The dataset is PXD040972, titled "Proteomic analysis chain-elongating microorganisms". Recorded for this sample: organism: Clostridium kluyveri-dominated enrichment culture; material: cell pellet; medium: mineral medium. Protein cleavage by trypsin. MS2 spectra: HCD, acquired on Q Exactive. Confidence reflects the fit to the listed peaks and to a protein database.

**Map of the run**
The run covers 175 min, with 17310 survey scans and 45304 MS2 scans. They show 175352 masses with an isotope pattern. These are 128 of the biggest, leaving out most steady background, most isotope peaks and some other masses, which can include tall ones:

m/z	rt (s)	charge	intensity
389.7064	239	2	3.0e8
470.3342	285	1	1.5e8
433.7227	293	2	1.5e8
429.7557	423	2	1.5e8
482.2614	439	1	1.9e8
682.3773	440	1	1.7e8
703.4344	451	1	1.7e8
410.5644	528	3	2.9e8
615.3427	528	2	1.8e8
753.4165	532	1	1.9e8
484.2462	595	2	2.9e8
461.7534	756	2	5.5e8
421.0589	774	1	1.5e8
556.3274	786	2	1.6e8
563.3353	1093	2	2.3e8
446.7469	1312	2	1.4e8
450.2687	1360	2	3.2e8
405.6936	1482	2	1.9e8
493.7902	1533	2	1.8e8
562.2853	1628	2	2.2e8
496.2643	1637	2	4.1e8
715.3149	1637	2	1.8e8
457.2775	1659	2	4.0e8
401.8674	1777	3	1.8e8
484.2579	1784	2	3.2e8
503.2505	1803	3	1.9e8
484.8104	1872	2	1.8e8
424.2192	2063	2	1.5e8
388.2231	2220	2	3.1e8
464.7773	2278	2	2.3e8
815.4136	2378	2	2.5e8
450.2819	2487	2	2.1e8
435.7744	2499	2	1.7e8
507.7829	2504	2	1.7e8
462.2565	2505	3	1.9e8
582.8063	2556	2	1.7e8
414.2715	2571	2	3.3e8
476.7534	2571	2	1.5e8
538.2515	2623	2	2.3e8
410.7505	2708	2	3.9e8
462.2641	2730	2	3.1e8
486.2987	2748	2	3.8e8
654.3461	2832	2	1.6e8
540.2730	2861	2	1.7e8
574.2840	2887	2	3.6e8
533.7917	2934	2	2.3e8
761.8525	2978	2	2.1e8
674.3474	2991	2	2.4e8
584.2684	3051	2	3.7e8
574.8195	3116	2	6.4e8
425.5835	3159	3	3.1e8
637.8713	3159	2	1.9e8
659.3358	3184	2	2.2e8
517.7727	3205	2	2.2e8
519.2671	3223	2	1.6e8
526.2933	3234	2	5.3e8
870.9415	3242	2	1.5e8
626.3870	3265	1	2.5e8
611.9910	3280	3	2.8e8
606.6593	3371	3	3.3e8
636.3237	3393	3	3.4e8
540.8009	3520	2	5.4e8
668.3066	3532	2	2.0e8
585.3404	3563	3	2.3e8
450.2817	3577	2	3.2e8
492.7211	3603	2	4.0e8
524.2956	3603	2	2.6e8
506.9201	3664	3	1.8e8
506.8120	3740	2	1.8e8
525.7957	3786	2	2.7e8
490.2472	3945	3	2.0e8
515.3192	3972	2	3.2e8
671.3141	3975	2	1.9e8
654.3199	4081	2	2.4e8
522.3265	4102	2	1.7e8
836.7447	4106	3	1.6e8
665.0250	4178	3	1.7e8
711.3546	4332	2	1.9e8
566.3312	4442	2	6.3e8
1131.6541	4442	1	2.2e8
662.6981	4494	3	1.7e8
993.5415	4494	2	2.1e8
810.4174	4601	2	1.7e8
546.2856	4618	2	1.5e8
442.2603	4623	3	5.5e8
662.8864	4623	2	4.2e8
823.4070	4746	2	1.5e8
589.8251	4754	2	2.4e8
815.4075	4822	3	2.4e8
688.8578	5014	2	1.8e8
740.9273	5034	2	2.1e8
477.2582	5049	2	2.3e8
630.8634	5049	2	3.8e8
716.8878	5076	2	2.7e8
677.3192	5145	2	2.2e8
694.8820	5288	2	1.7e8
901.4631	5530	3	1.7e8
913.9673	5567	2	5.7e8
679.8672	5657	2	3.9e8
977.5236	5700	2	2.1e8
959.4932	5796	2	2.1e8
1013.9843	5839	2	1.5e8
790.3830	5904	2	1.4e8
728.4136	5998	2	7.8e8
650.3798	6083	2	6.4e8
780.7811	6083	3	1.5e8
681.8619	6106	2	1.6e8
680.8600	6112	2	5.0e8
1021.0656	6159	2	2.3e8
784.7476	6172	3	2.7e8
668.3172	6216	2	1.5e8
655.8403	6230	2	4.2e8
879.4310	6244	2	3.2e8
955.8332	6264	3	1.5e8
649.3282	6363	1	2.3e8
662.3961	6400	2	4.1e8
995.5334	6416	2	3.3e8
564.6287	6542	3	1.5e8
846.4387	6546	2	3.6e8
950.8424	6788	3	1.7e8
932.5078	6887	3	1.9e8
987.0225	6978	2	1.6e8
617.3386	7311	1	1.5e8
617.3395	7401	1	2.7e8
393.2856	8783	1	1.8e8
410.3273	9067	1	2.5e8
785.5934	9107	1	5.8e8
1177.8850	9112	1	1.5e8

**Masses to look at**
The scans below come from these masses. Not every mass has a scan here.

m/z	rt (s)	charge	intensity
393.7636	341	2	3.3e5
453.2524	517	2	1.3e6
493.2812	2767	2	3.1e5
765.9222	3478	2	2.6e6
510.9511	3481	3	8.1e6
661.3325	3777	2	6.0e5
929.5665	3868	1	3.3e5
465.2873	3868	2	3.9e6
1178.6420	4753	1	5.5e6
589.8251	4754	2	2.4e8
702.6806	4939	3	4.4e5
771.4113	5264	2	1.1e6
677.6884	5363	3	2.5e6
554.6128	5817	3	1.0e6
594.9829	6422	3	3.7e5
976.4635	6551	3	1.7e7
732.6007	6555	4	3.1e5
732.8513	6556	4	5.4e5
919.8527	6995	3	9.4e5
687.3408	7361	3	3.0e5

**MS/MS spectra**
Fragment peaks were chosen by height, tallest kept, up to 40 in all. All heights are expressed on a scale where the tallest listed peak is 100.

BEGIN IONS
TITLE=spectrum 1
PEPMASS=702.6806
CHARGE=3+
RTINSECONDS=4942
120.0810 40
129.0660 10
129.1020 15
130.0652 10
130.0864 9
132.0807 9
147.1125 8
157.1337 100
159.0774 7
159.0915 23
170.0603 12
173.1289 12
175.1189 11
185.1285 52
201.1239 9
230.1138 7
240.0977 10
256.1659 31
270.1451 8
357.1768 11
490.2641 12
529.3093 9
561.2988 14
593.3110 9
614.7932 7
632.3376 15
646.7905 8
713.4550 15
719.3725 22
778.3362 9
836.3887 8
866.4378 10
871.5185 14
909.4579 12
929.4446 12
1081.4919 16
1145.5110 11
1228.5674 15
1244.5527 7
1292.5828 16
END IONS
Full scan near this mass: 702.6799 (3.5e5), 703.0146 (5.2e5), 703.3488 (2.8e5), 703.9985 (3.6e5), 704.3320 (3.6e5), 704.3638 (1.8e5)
Peak identities:
m/z 175.1189: y1 +R
m/z 593.3110: y5
m/z 836.3887: y7 +QD
m/z 1145.5110: y10 +GDH
m/z 1292.5828: y11 +F
m/z 646.7905: y11^2+
m/z 185.1285: b2 +AI
m/z 256.1659: b3 +A
m/z 529.3093: y5-CH4SO
m/z 909.4579: y8-CH4SO
m/z 1228.5674: y11-CH4SO
m/z 614.7932: y11-CH4SO^2+
m/z 157.1337: a2
m/z 159.0774: internal AS
m/z 173.1289: internal SL-CO
m/z 201.1239: internal SL
m/z 230.1138: internal AAS
m/z 120.0810: F immonium
Sequence: AIAASSLSIFGDHQDVM(ox)ATR [0.90]

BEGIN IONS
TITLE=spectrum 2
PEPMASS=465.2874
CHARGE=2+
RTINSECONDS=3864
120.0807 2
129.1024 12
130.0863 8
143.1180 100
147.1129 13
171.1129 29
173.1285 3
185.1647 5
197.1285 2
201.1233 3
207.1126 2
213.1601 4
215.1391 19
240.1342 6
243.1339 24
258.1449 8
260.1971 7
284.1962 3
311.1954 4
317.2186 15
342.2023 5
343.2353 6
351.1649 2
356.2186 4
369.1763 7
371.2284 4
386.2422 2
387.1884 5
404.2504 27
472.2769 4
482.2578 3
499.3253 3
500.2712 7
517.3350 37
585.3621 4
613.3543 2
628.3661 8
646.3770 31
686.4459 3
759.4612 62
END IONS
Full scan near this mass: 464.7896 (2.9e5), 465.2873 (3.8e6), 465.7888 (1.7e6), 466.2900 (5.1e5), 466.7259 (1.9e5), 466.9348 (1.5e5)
Peak identities:
m/z 147.1129: y1 +K
m/z 260.1971: y2 +L
m/z 317.2186: y3 +G
m/z 404.2504: y4 +S
m/z 517.3350: y5 +L
m/z 646.3770: y6 +E
m/z 759.4612: y7 +L
m/z 171.1129: b2 +AV
m/z 284.1962: b3 +L
m/z 613.3543: b6 +ELS
m/z 129.1024: y1-H2O
m/z 130.0863: y1-NH3
m/z 386.2422: y4-H2O
m/z 499.3253: y5-H2O
m/z 628.3661: y6-H2O
m/z 371.2284: y7-H2O^2+
m/z 143.1180: a2
m/z 585.3621: a6
m/z 173.1285: internal LS-CO
m/z 185.1647: internal VL-CO
m/z 201.1233: internal LS
m/z 213.1601: internal VL
m/z 215.1391: internal LE-CO
m/z 240.1342: internal LSG-H2O
m/z 243.1339: internal LE
m/z 258.1449: internal LSG
m/z 342.2023: internal VLE
m/z 356.2186: internal LEL
m/z 387.1884: internal ELSG
Sequence: AVLELSGLK [0.99]

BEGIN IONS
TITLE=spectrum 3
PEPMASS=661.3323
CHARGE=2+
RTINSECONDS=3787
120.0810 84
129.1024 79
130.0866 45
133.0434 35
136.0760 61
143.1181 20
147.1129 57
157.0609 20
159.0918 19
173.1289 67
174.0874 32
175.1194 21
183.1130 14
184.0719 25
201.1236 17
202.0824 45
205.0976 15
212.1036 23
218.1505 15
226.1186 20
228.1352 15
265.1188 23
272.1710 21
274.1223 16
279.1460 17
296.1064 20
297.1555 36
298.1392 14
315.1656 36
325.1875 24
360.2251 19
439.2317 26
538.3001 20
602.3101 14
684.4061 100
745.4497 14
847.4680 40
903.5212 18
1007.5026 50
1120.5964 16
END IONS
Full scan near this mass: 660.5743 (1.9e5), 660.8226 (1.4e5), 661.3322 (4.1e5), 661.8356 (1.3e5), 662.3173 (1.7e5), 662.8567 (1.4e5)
Peak identities:
m/z 147.1129: y1 +K
m/z 360.2251: y3 +NV
m/z 684.4061: y6 +PNL
m/z 847.4680: y7 +Y
m/z 1007.5026: y8 +C(cam)
m/z 202.0824: b2 +NS
m/z 315.1656: b3 +I
m/z 129.1024: y1-H2O
m/z 130.0866: y1-NH3
m/z 184.0719: b2-H2O
m/z 297.1555: b3-H2O
m/z 298.1392: b3-NH3
m/z 174.0874: a2
m/z 173.1289: internal SI-CO
m/z 183.1130: internal SI-H2O
m/z 201.1236: internal SI
m/z 212.1036: internal PN
m/z 228.1352: internal NL
m/z 274.1223: internal IC(cam)
m/z 325.1875: internal PNL
m/z 439.2317: internal PNLN
m/z 538.3001: internal PNLNV
m/z 133.0434: C(cam) immonium
m/z 136.0760: Y immonium
Sequence: NSIC(cam)YPNLNVK [0.99]

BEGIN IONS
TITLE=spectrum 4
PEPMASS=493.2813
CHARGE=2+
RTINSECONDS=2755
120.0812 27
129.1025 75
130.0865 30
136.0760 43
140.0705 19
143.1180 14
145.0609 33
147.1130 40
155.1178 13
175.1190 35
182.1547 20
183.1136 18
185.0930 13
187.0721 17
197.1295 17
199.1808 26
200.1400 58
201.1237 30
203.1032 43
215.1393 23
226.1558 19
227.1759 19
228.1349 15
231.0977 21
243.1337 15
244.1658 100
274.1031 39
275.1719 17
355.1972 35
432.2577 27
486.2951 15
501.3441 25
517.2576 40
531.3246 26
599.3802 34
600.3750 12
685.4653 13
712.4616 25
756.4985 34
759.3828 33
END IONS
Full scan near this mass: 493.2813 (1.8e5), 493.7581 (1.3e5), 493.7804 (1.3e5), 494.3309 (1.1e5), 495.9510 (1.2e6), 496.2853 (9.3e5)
Peak identities:
m/z 147.1130: y1 +K
m/z 244.1658: y2 +P
m/z 486.2951: y4 +IE
m/z 599.3802: y5 +L
m/z 712.4616: y6 +L
m/z 145.0609: b2 +SG
m/z 274.1031: b3 +E
m/z 129.1025: y1-H2O
m/z 130.0865: y1-NH3
m/z 226.1558: y2-H2O
m/z 355.1972: y3-H2O
Sequence: SGELLIEPK [0.99]

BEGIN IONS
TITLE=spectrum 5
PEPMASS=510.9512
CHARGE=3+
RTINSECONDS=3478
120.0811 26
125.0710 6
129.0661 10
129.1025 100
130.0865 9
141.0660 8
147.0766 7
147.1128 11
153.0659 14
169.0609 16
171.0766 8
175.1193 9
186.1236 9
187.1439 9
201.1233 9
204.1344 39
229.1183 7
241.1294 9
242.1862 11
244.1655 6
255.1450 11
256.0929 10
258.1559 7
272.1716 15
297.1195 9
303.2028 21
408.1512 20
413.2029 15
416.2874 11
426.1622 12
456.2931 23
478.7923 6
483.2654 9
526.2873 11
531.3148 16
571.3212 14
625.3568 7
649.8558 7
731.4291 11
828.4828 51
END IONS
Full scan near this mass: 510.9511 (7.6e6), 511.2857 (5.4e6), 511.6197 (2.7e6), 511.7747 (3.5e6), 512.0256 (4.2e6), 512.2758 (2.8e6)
Peak identities:
m/z 147.1128: y1 +K
m/z 204.1344: y2 +G
m/z 303.2028: y3 +V
m/z 416.2874: y4 +L
m/z 531.3148: y5 +D
m/z 731.4291: y7 +SL
m/z 828.4828: y8 +P
m/z 478.7923: y9^2+ +K
m/z 129.1025: y1-H2O
m/z 130.0865: y1-NH3
m/z 186.1236: y2-H2O
m/z 169.0609: b2-H2O
m/z 256.0929: b3-H2O
m/z 413.2029: internal PSLD
m/z 526.2873: internal PSLDL
m/z 625.3568: internal PSLDLV
Sequence: EGSSTLKPSLDLVGK [0.99]

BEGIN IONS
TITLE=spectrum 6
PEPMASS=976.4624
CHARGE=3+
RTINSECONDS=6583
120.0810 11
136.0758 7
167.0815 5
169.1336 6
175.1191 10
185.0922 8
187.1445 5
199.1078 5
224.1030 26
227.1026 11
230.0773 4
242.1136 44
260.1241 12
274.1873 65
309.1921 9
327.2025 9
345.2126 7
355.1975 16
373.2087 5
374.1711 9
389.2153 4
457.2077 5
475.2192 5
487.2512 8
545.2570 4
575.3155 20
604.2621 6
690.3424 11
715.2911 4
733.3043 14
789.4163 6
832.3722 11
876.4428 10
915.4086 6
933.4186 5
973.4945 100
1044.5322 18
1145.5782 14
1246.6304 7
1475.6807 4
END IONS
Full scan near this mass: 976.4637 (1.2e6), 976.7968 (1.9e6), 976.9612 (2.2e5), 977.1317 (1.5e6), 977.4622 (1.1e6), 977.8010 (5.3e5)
Peak identities:
m/z 175.1191: y1 +R
m/z 274.1873: y2 +V
m/z 389.2153: y3 +D
m/z 575.3155: y5 +SV
m/z 690.3424: y6 +D
m/z 789.4163: y7 +V
m/z 876.4428: y8 +S
m/z 973.4945: y9 +P
m/z 487.2512: y9^2+
m/z 1044.5322: y10 +A
m/z 1145.5782: y11 +T
m/z 1246.6304: y12 +T
m/z 260.1241: b3 +AST
m/z 373.2087: b4 +I
m/z 242.1136: b3-H2O
m/z 355.1975: b4-H2O
m/z 345.2126: a4
m/z 167.0815: internal PS-H2O
m/z 185.0922: internal PS
m/z 199.1078: internal PE-CO
m/z 227.1026: internal PE
m/z 230.0773: internal ND
m/z 374.1711: internal PEF
m/z 475.2192: internal PEFT
m/z 604.2621: internal PEFTE
m/z 733.3043: internal PEFTEE
m/z 120.0810: F immonium
Sequence: ASTIPEFTEEVTFNDTTAPSVDSVDVR [0.99]

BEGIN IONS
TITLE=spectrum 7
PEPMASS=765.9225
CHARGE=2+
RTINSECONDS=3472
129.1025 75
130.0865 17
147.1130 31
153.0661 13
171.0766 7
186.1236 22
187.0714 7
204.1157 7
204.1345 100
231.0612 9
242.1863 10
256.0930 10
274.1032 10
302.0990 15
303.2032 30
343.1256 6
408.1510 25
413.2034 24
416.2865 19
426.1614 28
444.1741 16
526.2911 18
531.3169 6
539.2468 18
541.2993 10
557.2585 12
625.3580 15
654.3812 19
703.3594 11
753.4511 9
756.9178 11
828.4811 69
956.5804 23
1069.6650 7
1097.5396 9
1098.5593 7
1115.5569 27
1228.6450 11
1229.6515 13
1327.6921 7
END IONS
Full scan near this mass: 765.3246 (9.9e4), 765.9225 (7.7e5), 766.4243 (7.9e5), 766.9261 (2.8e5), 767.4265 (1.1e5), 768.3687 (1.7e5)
Same neutral mass as scan 5, at another charge and at about the same time. Shared peaks include that scan's y1, y2, y3, y4, y5 and y8.
Peak identities:
m/z 147.1130: y1 +K
m/z 204.1345: y2 +G
m/z 303.2032: y3 +V
m/z 416.2865: y4 +L
m/z 531.3169: y5 +D
m/z 828.4811: y8 +PSL
m/z 956.5804: y9 +K
m/z 1069.6650: y10 +L
m/z 187.0714: b2 +EG
m/z 274.1032: b3 +S
m/z 703.3594: b7
m/z 1115.5569: b11
m/z 1228.6450: b12 +L
m/z 129.1025: y1-H2O
m/z 130.0865: y1-NH3
m/z 186.1236: y2-H2O
m/z 256.0930: b3-H2O
m/z 343.1256: b4-H2O
m/z 444.1741: b5-H2O
m/z 557.2585: b6-H2O
m/z 1097.5396: b11-H2O
m/z 756.9178: precursor-H2O^2+
m/z 242.1863: internal LK
m/z 413.2034: internal PSLD
m/z 526.2911: internal PSLDL
m/z 625.3580: internal PSLDLV
m/z 1229.6515: b12 isotope
Sequence: EGSSTLKPSLDLVGK [0.99]

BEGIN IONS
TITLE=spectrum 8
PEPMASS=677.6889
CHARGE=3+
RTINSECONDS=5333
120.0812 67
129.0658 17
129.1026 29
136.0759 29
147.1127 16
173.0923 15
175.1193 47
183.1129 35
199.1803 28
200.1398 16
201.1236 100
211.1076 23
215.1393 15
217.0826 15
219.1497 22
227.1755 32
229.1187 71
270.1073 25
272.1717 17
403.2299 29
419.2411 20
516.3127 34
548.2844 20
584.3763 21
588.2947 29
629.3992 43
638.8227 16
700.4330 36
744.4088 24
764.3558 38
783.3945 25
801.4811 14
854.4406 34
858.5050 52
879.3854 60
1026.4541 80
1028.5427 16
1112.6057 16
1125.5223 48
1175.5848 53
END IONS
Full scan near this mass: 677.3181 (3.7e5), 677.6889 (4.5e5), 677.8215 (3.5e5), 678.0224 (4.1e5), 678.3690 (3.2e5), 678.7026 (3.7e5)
Peak identities:
m/z 175.1193: y1 +R
m/z 783.3945: y7
m/z 854.4406: y8 +A
m/z 1175.5848: y11 +PSH
m/z 588.2947: y11^2+
m/z 638.8227: y12^2+ +T
m/z 129.0658: b2 +GA
m/z 120.0812: F immonium
Sequence: GADTALILTPSHASSVFSTR [0.90]

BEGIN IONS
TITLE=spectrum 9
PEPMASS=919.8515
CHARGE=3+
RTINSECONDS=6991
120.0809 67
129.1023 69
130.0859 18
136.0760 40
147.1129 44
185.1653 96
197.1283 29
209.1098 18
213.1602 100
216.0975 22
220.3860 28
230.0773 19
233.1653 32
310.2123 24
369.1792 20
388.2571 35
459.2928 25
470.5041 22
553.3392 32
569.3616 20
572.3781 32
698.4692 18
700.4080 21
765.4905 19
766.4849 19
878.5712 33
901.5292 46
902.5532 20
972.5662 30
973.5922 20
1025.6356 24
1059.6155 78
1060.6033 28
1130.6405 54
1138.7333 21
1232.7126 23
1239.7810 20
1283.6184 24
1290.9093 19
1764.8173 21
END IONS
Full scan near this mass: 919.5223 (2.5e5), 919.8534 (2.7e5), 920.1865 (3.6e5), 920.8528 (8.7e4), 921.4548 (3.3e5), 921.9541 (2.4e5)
Peak identities:
m/z 147.1129: y1 +K
m/z 388.2571: y4 +AAV
m/z 459.2928: y5 +A
m/z 572.3781: y6 +L
m/z 901.5292: y9 +SEI
m/z 972.5662: y10 +A
m/z 1059.6155: y11 +S
m/z 1130.6405: y12 +A
m/z 213.1602: b2 +IV
m/z 569.3616: b5 +IDK
m/z 765.4905: b7 +PV
m/z 878.5712: b8 +I
m/z 1025.6356: b9 +F
m/z 1138.7333: b10 +L
m/z 1239.7810: b11 +T
m/z 129.1023: y1-H2O
m/z 130.0859: y1-NH3
m/z 185.1653: a2
m/z 197.1283: internal PV
m/z 216.0975: internal NT
m/z 310.2123: internal PVI
m/z 120.0809: F immonium
Sequence: IVIDKPVIFLTN(deam)GNTASASEILAAAVK picked at isotope +1 [0.70]; alternatively IVIDKPVIFLTNGN(deam)TASASEILAAAVK picked at isotope +1 [0.15]

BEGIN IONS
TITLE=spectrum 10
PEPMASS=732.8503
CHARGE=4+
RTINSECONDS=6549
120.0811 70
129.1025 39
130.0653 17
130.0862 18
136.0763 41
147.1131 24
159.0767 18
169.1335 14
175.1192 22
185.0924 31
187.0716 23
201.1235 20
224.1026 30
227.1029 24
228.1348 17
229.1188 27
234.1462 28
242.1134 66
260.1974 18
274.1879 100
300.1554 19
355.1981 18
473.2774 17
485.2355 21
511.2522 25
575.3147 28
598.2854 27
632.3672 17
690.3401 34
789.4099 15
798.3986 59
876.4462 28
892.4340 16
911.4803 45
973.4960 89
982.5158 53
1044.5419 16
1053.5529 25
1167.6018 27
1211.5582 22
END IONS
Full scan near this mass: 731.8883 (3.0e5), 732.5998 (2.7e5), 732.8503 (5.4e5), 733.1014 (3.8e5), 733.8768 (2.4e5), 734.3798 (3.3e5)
Peak identities:
m/z 175.1192: y1 +R
m/z 274.1879: y2 +V
m/z 575.3147: y5 +SVD
m/z 690.3401: y6 +D
m/z 789.4099: y7 +V
m/z 876.4462: y8 +S
m/z 973.4960: y9 +P
m/z 1044.5419: y10 +A
m/z 159.0767: b2 +AS
m/z 242.1134: b3-H2O
m/z 355.1981: b4-H2O
m/z 185.0924: internal PS
m/z 201.1235: internal VT
m/z 227.1029: internal PE
m/z 229.1188: internal EV
m/z 120.0811: F immonium
Sequence: ASTIPEFTEEVTFNDTTAPSVDSVDVR picked at isotope +1 [0.85]

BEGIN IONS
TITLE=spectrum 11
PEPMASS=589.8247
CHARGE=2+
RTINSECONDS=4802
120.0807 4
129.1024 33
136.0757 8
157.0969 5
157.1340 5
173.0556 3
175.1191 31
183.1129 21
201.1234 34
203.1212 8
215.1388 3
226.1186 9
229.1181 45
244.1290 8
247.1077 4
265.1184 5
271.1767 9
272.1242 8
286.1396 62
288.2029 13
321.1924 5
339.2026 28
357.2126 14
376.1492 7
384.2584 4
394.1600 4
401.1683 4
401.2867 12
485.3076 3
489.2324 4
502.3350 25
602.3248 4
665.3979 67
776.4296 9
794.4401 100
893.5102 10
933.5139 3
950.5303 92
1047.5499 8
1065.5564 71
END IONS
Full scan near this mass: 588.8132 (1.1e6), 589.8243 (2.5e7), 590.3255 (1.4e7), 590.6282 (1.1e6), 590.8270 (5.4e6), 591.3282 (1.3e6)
Peak identities:
m/z 175.1191: y1 +R
m/z 288.2029: y2 +L
m/z 401.2867: y3 +I
m/z 502.3350: y4 +T
m/z 665.3979: y5 +Y
m/z 794.4401: y6 +E
m/z 893.5102: y7 +V
m/z 950.5303: y8 +G
m/z 1065.5564: y9 +D
m/z 229.1181: b2 +ID
m/z 286.1396: b3 +G
m/z 271.1767: y2-NH3
m/z 384.2584: y3-NH3
m/z 485.3076: y4-NH3
m/z 776.4296: y6-H2O
m/z 1047.5499: y9-H2O
m/z 201.1234: a2
m/z 129.1024: internal GV-CO
m/z 157.0969: internal GV
m/z 173.0556: internal DG
m/z 215.1388: internal TI
m/z 247.1077: internal YT-H2O
m/z 265.1184: internal YT
m/z 272.1242: internal DGV
m/z 376.1492: internal EYT-H2O
m/z 394.1600: internal EYT
m/z 401.1683: internal DGVE
m/z 136.0757: Y immonium
Sequence: IDGVEYTILR [0.99]

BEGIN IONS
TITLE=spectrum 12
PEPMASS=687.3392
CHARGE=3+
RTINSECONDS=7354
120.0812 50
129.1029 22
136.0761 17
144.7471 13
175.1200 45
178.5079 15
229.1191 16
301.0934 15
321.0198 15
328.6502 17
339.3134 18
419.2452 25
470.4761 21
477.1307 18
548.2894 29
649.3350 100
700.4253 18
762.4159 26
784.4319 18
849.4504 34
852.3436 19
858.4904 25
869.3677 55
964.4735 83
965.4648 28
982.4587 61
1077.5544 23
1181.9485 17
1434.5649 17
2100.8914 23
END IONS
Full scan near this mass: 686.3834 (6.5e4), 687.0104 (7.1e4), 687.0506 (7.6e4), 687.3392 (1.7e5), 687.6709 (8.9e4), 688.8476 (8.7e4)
Peak identities:
m/z 175.1200: y1 +R
m/z 419.2452: y3 +MI
m/z 548.2894: y4 +E
m/z 649.3350: y5 +T
m/z 762.4159: y6 +L
m/z 849.4504: y7 +S
m/z 964.4735: y8 +D
m/z 1077.5544: y9 +I
m/z 869.3677: b8
m/z 982.4587: b9 +L
m/z 852.3436: b8-NH3
m/z 229.1191: internal ID
Sequence: LPGNNEDELIDSLTEMIR picked at isotope +1 [0.99]

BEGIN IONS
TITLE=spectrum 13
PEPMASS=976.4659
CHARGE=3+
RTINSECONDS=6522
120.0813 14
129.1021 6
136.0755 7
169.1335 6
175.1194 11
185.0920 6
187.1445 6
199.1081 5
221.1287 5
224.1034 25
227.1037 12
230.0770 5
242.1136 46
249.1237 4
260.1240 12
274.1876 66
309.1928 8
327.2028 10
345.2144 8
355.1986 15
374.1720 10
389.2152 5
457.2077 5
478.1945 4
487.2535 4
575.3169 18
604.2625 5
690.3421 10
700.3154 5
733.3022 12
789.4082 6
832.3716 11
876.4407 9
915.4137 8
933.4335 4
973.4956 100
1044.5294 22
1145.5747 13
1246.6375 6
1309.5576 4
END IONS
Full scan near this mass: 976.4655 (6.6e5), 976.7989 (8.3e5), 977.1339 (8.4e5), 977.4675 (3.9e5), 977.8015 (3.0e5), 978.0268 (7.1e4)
The same precursor as scan 6. Shared peaks include scan 6's y6, y7, y8, y9, y9^2+, y10, y11 and y12.
Peak identities:
m/z 175.1194: y1 +R
m/z 274.1876: y2 +V
m/z 389.2152: y3 +D
m/z 575.3169: y5 +SV
m/z 690.3421: y6 +D
m/z 789.4082: y7 +V
m/z 876.4407: y8 +S
m/z 973.4956: y9 +P
m/z 487.2535: y9^2+
m/z 1044.5294: y10 +A
m/z 1145.5747: y11 +T
m/z 1246.6375: y12 +T
m/z 260.1240: b3 +AST
m/z 242.1136: b3-H2O
m/z 355.1986: b4-H2O
m/z 185.0920: internal PS
m/z 199.1081: internal PE-CO
m/z 221.1287: internal FT-CO
m/z 227.1037: internal PE
m/z 230.0770: internal ND
m/z 249.1237: internal FT
m/z 374.1720: internal PEF
m/z 478.1945: internal TFND
m/z 604.2625: internal PEFTE
m/z 733.3022: internal PEFTEE
m/z 120.0813: F immonium
Sequence: ASTIPEFTEEVTFNDTTAPSVDSVDVR [0.90]

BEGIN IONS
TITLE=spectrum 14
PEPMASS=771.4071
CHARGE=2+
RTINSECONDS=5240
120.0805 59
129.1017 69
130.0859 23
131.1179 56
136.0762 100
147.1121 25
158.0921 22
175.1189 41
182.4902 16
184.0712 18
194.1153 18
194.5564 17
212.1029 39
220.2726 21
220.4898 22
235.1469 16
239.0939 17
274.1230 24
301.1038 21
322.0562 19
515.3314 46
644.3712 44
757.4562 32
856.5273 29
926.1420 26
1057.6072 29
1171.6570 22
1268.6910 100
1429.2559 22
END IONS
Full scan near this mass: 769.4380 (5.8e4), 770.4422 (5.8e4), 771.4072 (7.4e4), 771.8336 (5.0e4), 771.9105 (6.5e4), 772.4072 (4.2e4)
Peak identities:
m/z 175.1189: y1 +R
m/z 515.3314: y5
m/z 644.3712: y6 +E
m/z 757.4562: y7 +L
m/z 856.5273: y8 +V
m/z 1057.6072: y10 +SN
m/z 1171.6570: y11 +N
m/z 1268.6910: y12 +P
m/z 274.1230: b2 +LC(cam)
m/z 158.0921: y1-NH3
Sequence: LC(cam)PNSNVLEGLAVR [0.99]

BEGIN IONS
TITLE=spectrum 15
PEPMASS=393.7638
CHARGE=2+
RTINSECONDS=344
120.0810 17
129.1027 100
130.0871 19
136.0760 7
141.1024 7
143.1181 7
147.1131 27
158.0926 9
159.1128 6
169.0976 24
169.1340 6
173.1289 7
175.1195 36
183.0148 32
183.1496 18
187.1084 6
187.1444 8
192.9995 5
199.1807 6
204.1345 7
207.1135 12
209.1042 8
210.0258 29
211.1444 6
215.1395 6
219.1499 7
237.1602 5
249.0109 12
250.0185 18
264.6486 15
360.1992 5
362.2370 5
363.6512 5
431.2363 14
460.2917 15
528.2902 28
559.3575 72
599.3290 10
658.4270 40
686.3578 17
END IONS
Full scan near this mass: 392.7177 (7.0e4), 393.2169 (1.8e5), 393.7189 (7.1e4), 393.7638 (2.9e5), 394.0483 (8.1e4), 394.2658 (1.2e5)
Peak identities:
m/z 175.1195: y1 +R
m/z 460.2917: y4 +ATI
m/z 559.3575: y5 +V
m/z 658.4270: y6 +V
m/z 158.0926: y1-NH3
m/z 211.1444: b2-NH3
Sequence: KVVATIR [0.98]

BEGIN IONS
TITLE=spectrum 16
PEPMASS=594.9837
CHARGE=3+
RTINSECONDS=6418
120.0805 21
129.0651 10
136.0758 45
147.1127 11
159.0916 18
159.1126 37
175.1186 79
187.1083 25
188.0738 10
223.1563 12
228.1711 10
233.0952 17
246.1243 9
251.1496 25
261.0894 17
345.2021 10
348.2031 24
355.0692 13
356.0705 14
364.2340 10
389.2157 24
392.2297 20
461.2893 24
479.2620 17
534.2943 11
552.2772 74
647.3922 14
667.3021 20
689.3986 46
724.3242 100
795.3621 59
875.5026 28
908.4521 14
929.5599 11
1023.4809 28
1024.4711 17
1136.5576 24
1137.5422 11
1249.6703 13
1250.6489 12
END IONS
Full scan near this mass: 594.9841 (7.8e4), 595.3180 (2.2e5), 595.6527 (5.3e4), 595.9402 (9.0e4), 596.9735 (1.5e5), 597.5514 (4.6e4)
Peak identities:
m/z 175.1186: y1 +R
m/z 389.2157: y3 +VD
m/z 552.2772: y4 +Y
m/z 667.3021: y5 +D
m/z 724.3242: y6 +G
m/z 795.3621: y7 +A
m/z 908.4521: y8 +I
m/z 1023.4809: y9 +D
m/z 1136.5576: y10 +I
m/z 187.1083: b2 +VS
m/z 534.2943: b5 +PLH
m/z 647.3922: b6 +L
m/z 875.5026: b8 +ID
m/z 159.1126: a2
m/z 129.0651: internal AG
m/z 223.1563: internal LH-CO
m/z 251.1496: internal LH
m/z 348.2031: internal PLH
m/z 364.2340: internal LHL
m/z 461.2893: internal PLHL
m/z 479.2620: internal HLID
m/z 689.3986: internal PLHLID
m/z 136.0758: Y immonium
Sequence: VSPLHLIDIAGDYVDR [0.99]

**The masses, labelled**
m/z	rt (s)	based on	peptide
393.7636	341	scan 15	KVVATIR
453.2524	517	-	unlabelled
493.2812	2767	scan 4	SGELLIEPK
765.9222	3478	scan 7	EGSSTLKPSLDLVGK
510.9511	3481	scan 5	EGSSTLKPSLDLVGK
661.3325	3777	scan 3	NSIC(cam)YPNLNVK
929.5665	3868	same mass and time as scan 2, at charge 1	AVLELSGLK
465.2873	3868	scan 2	AVLELSGLK
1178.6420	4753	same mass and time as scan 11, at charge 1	IDGVEYTILR
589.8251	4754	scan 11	IDGVEYTILR
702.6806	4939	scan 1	AIAASSLSIFGDHQDVM(ox)ATR
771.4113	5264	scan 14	LC(cam)PNSNVLEGLAVR
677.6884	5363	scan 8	GADTALILTPSHASSVFSTR
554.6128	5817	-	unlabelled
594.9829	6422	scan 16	VSPLHLIDIAGDYVDR
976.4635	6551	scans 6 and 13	ASTIPEFTEEVTFNDTTAPSVDSVDVR
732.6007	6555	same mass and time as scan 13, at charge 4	ASTIPEFTEEVTFNDTTAPSVDSVDVR
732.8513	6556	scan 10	ASTIPEFTEEVTFNDTTAPSVDSVDVR picked at isotope +1
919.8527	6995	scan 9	IVIDKPVIFLTN(deam)GNTASASEILAAAVK picked at isotope +1 (uncertain)
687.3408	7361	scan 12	LPGNNEDELIDSLTEMIR picked at isotope +1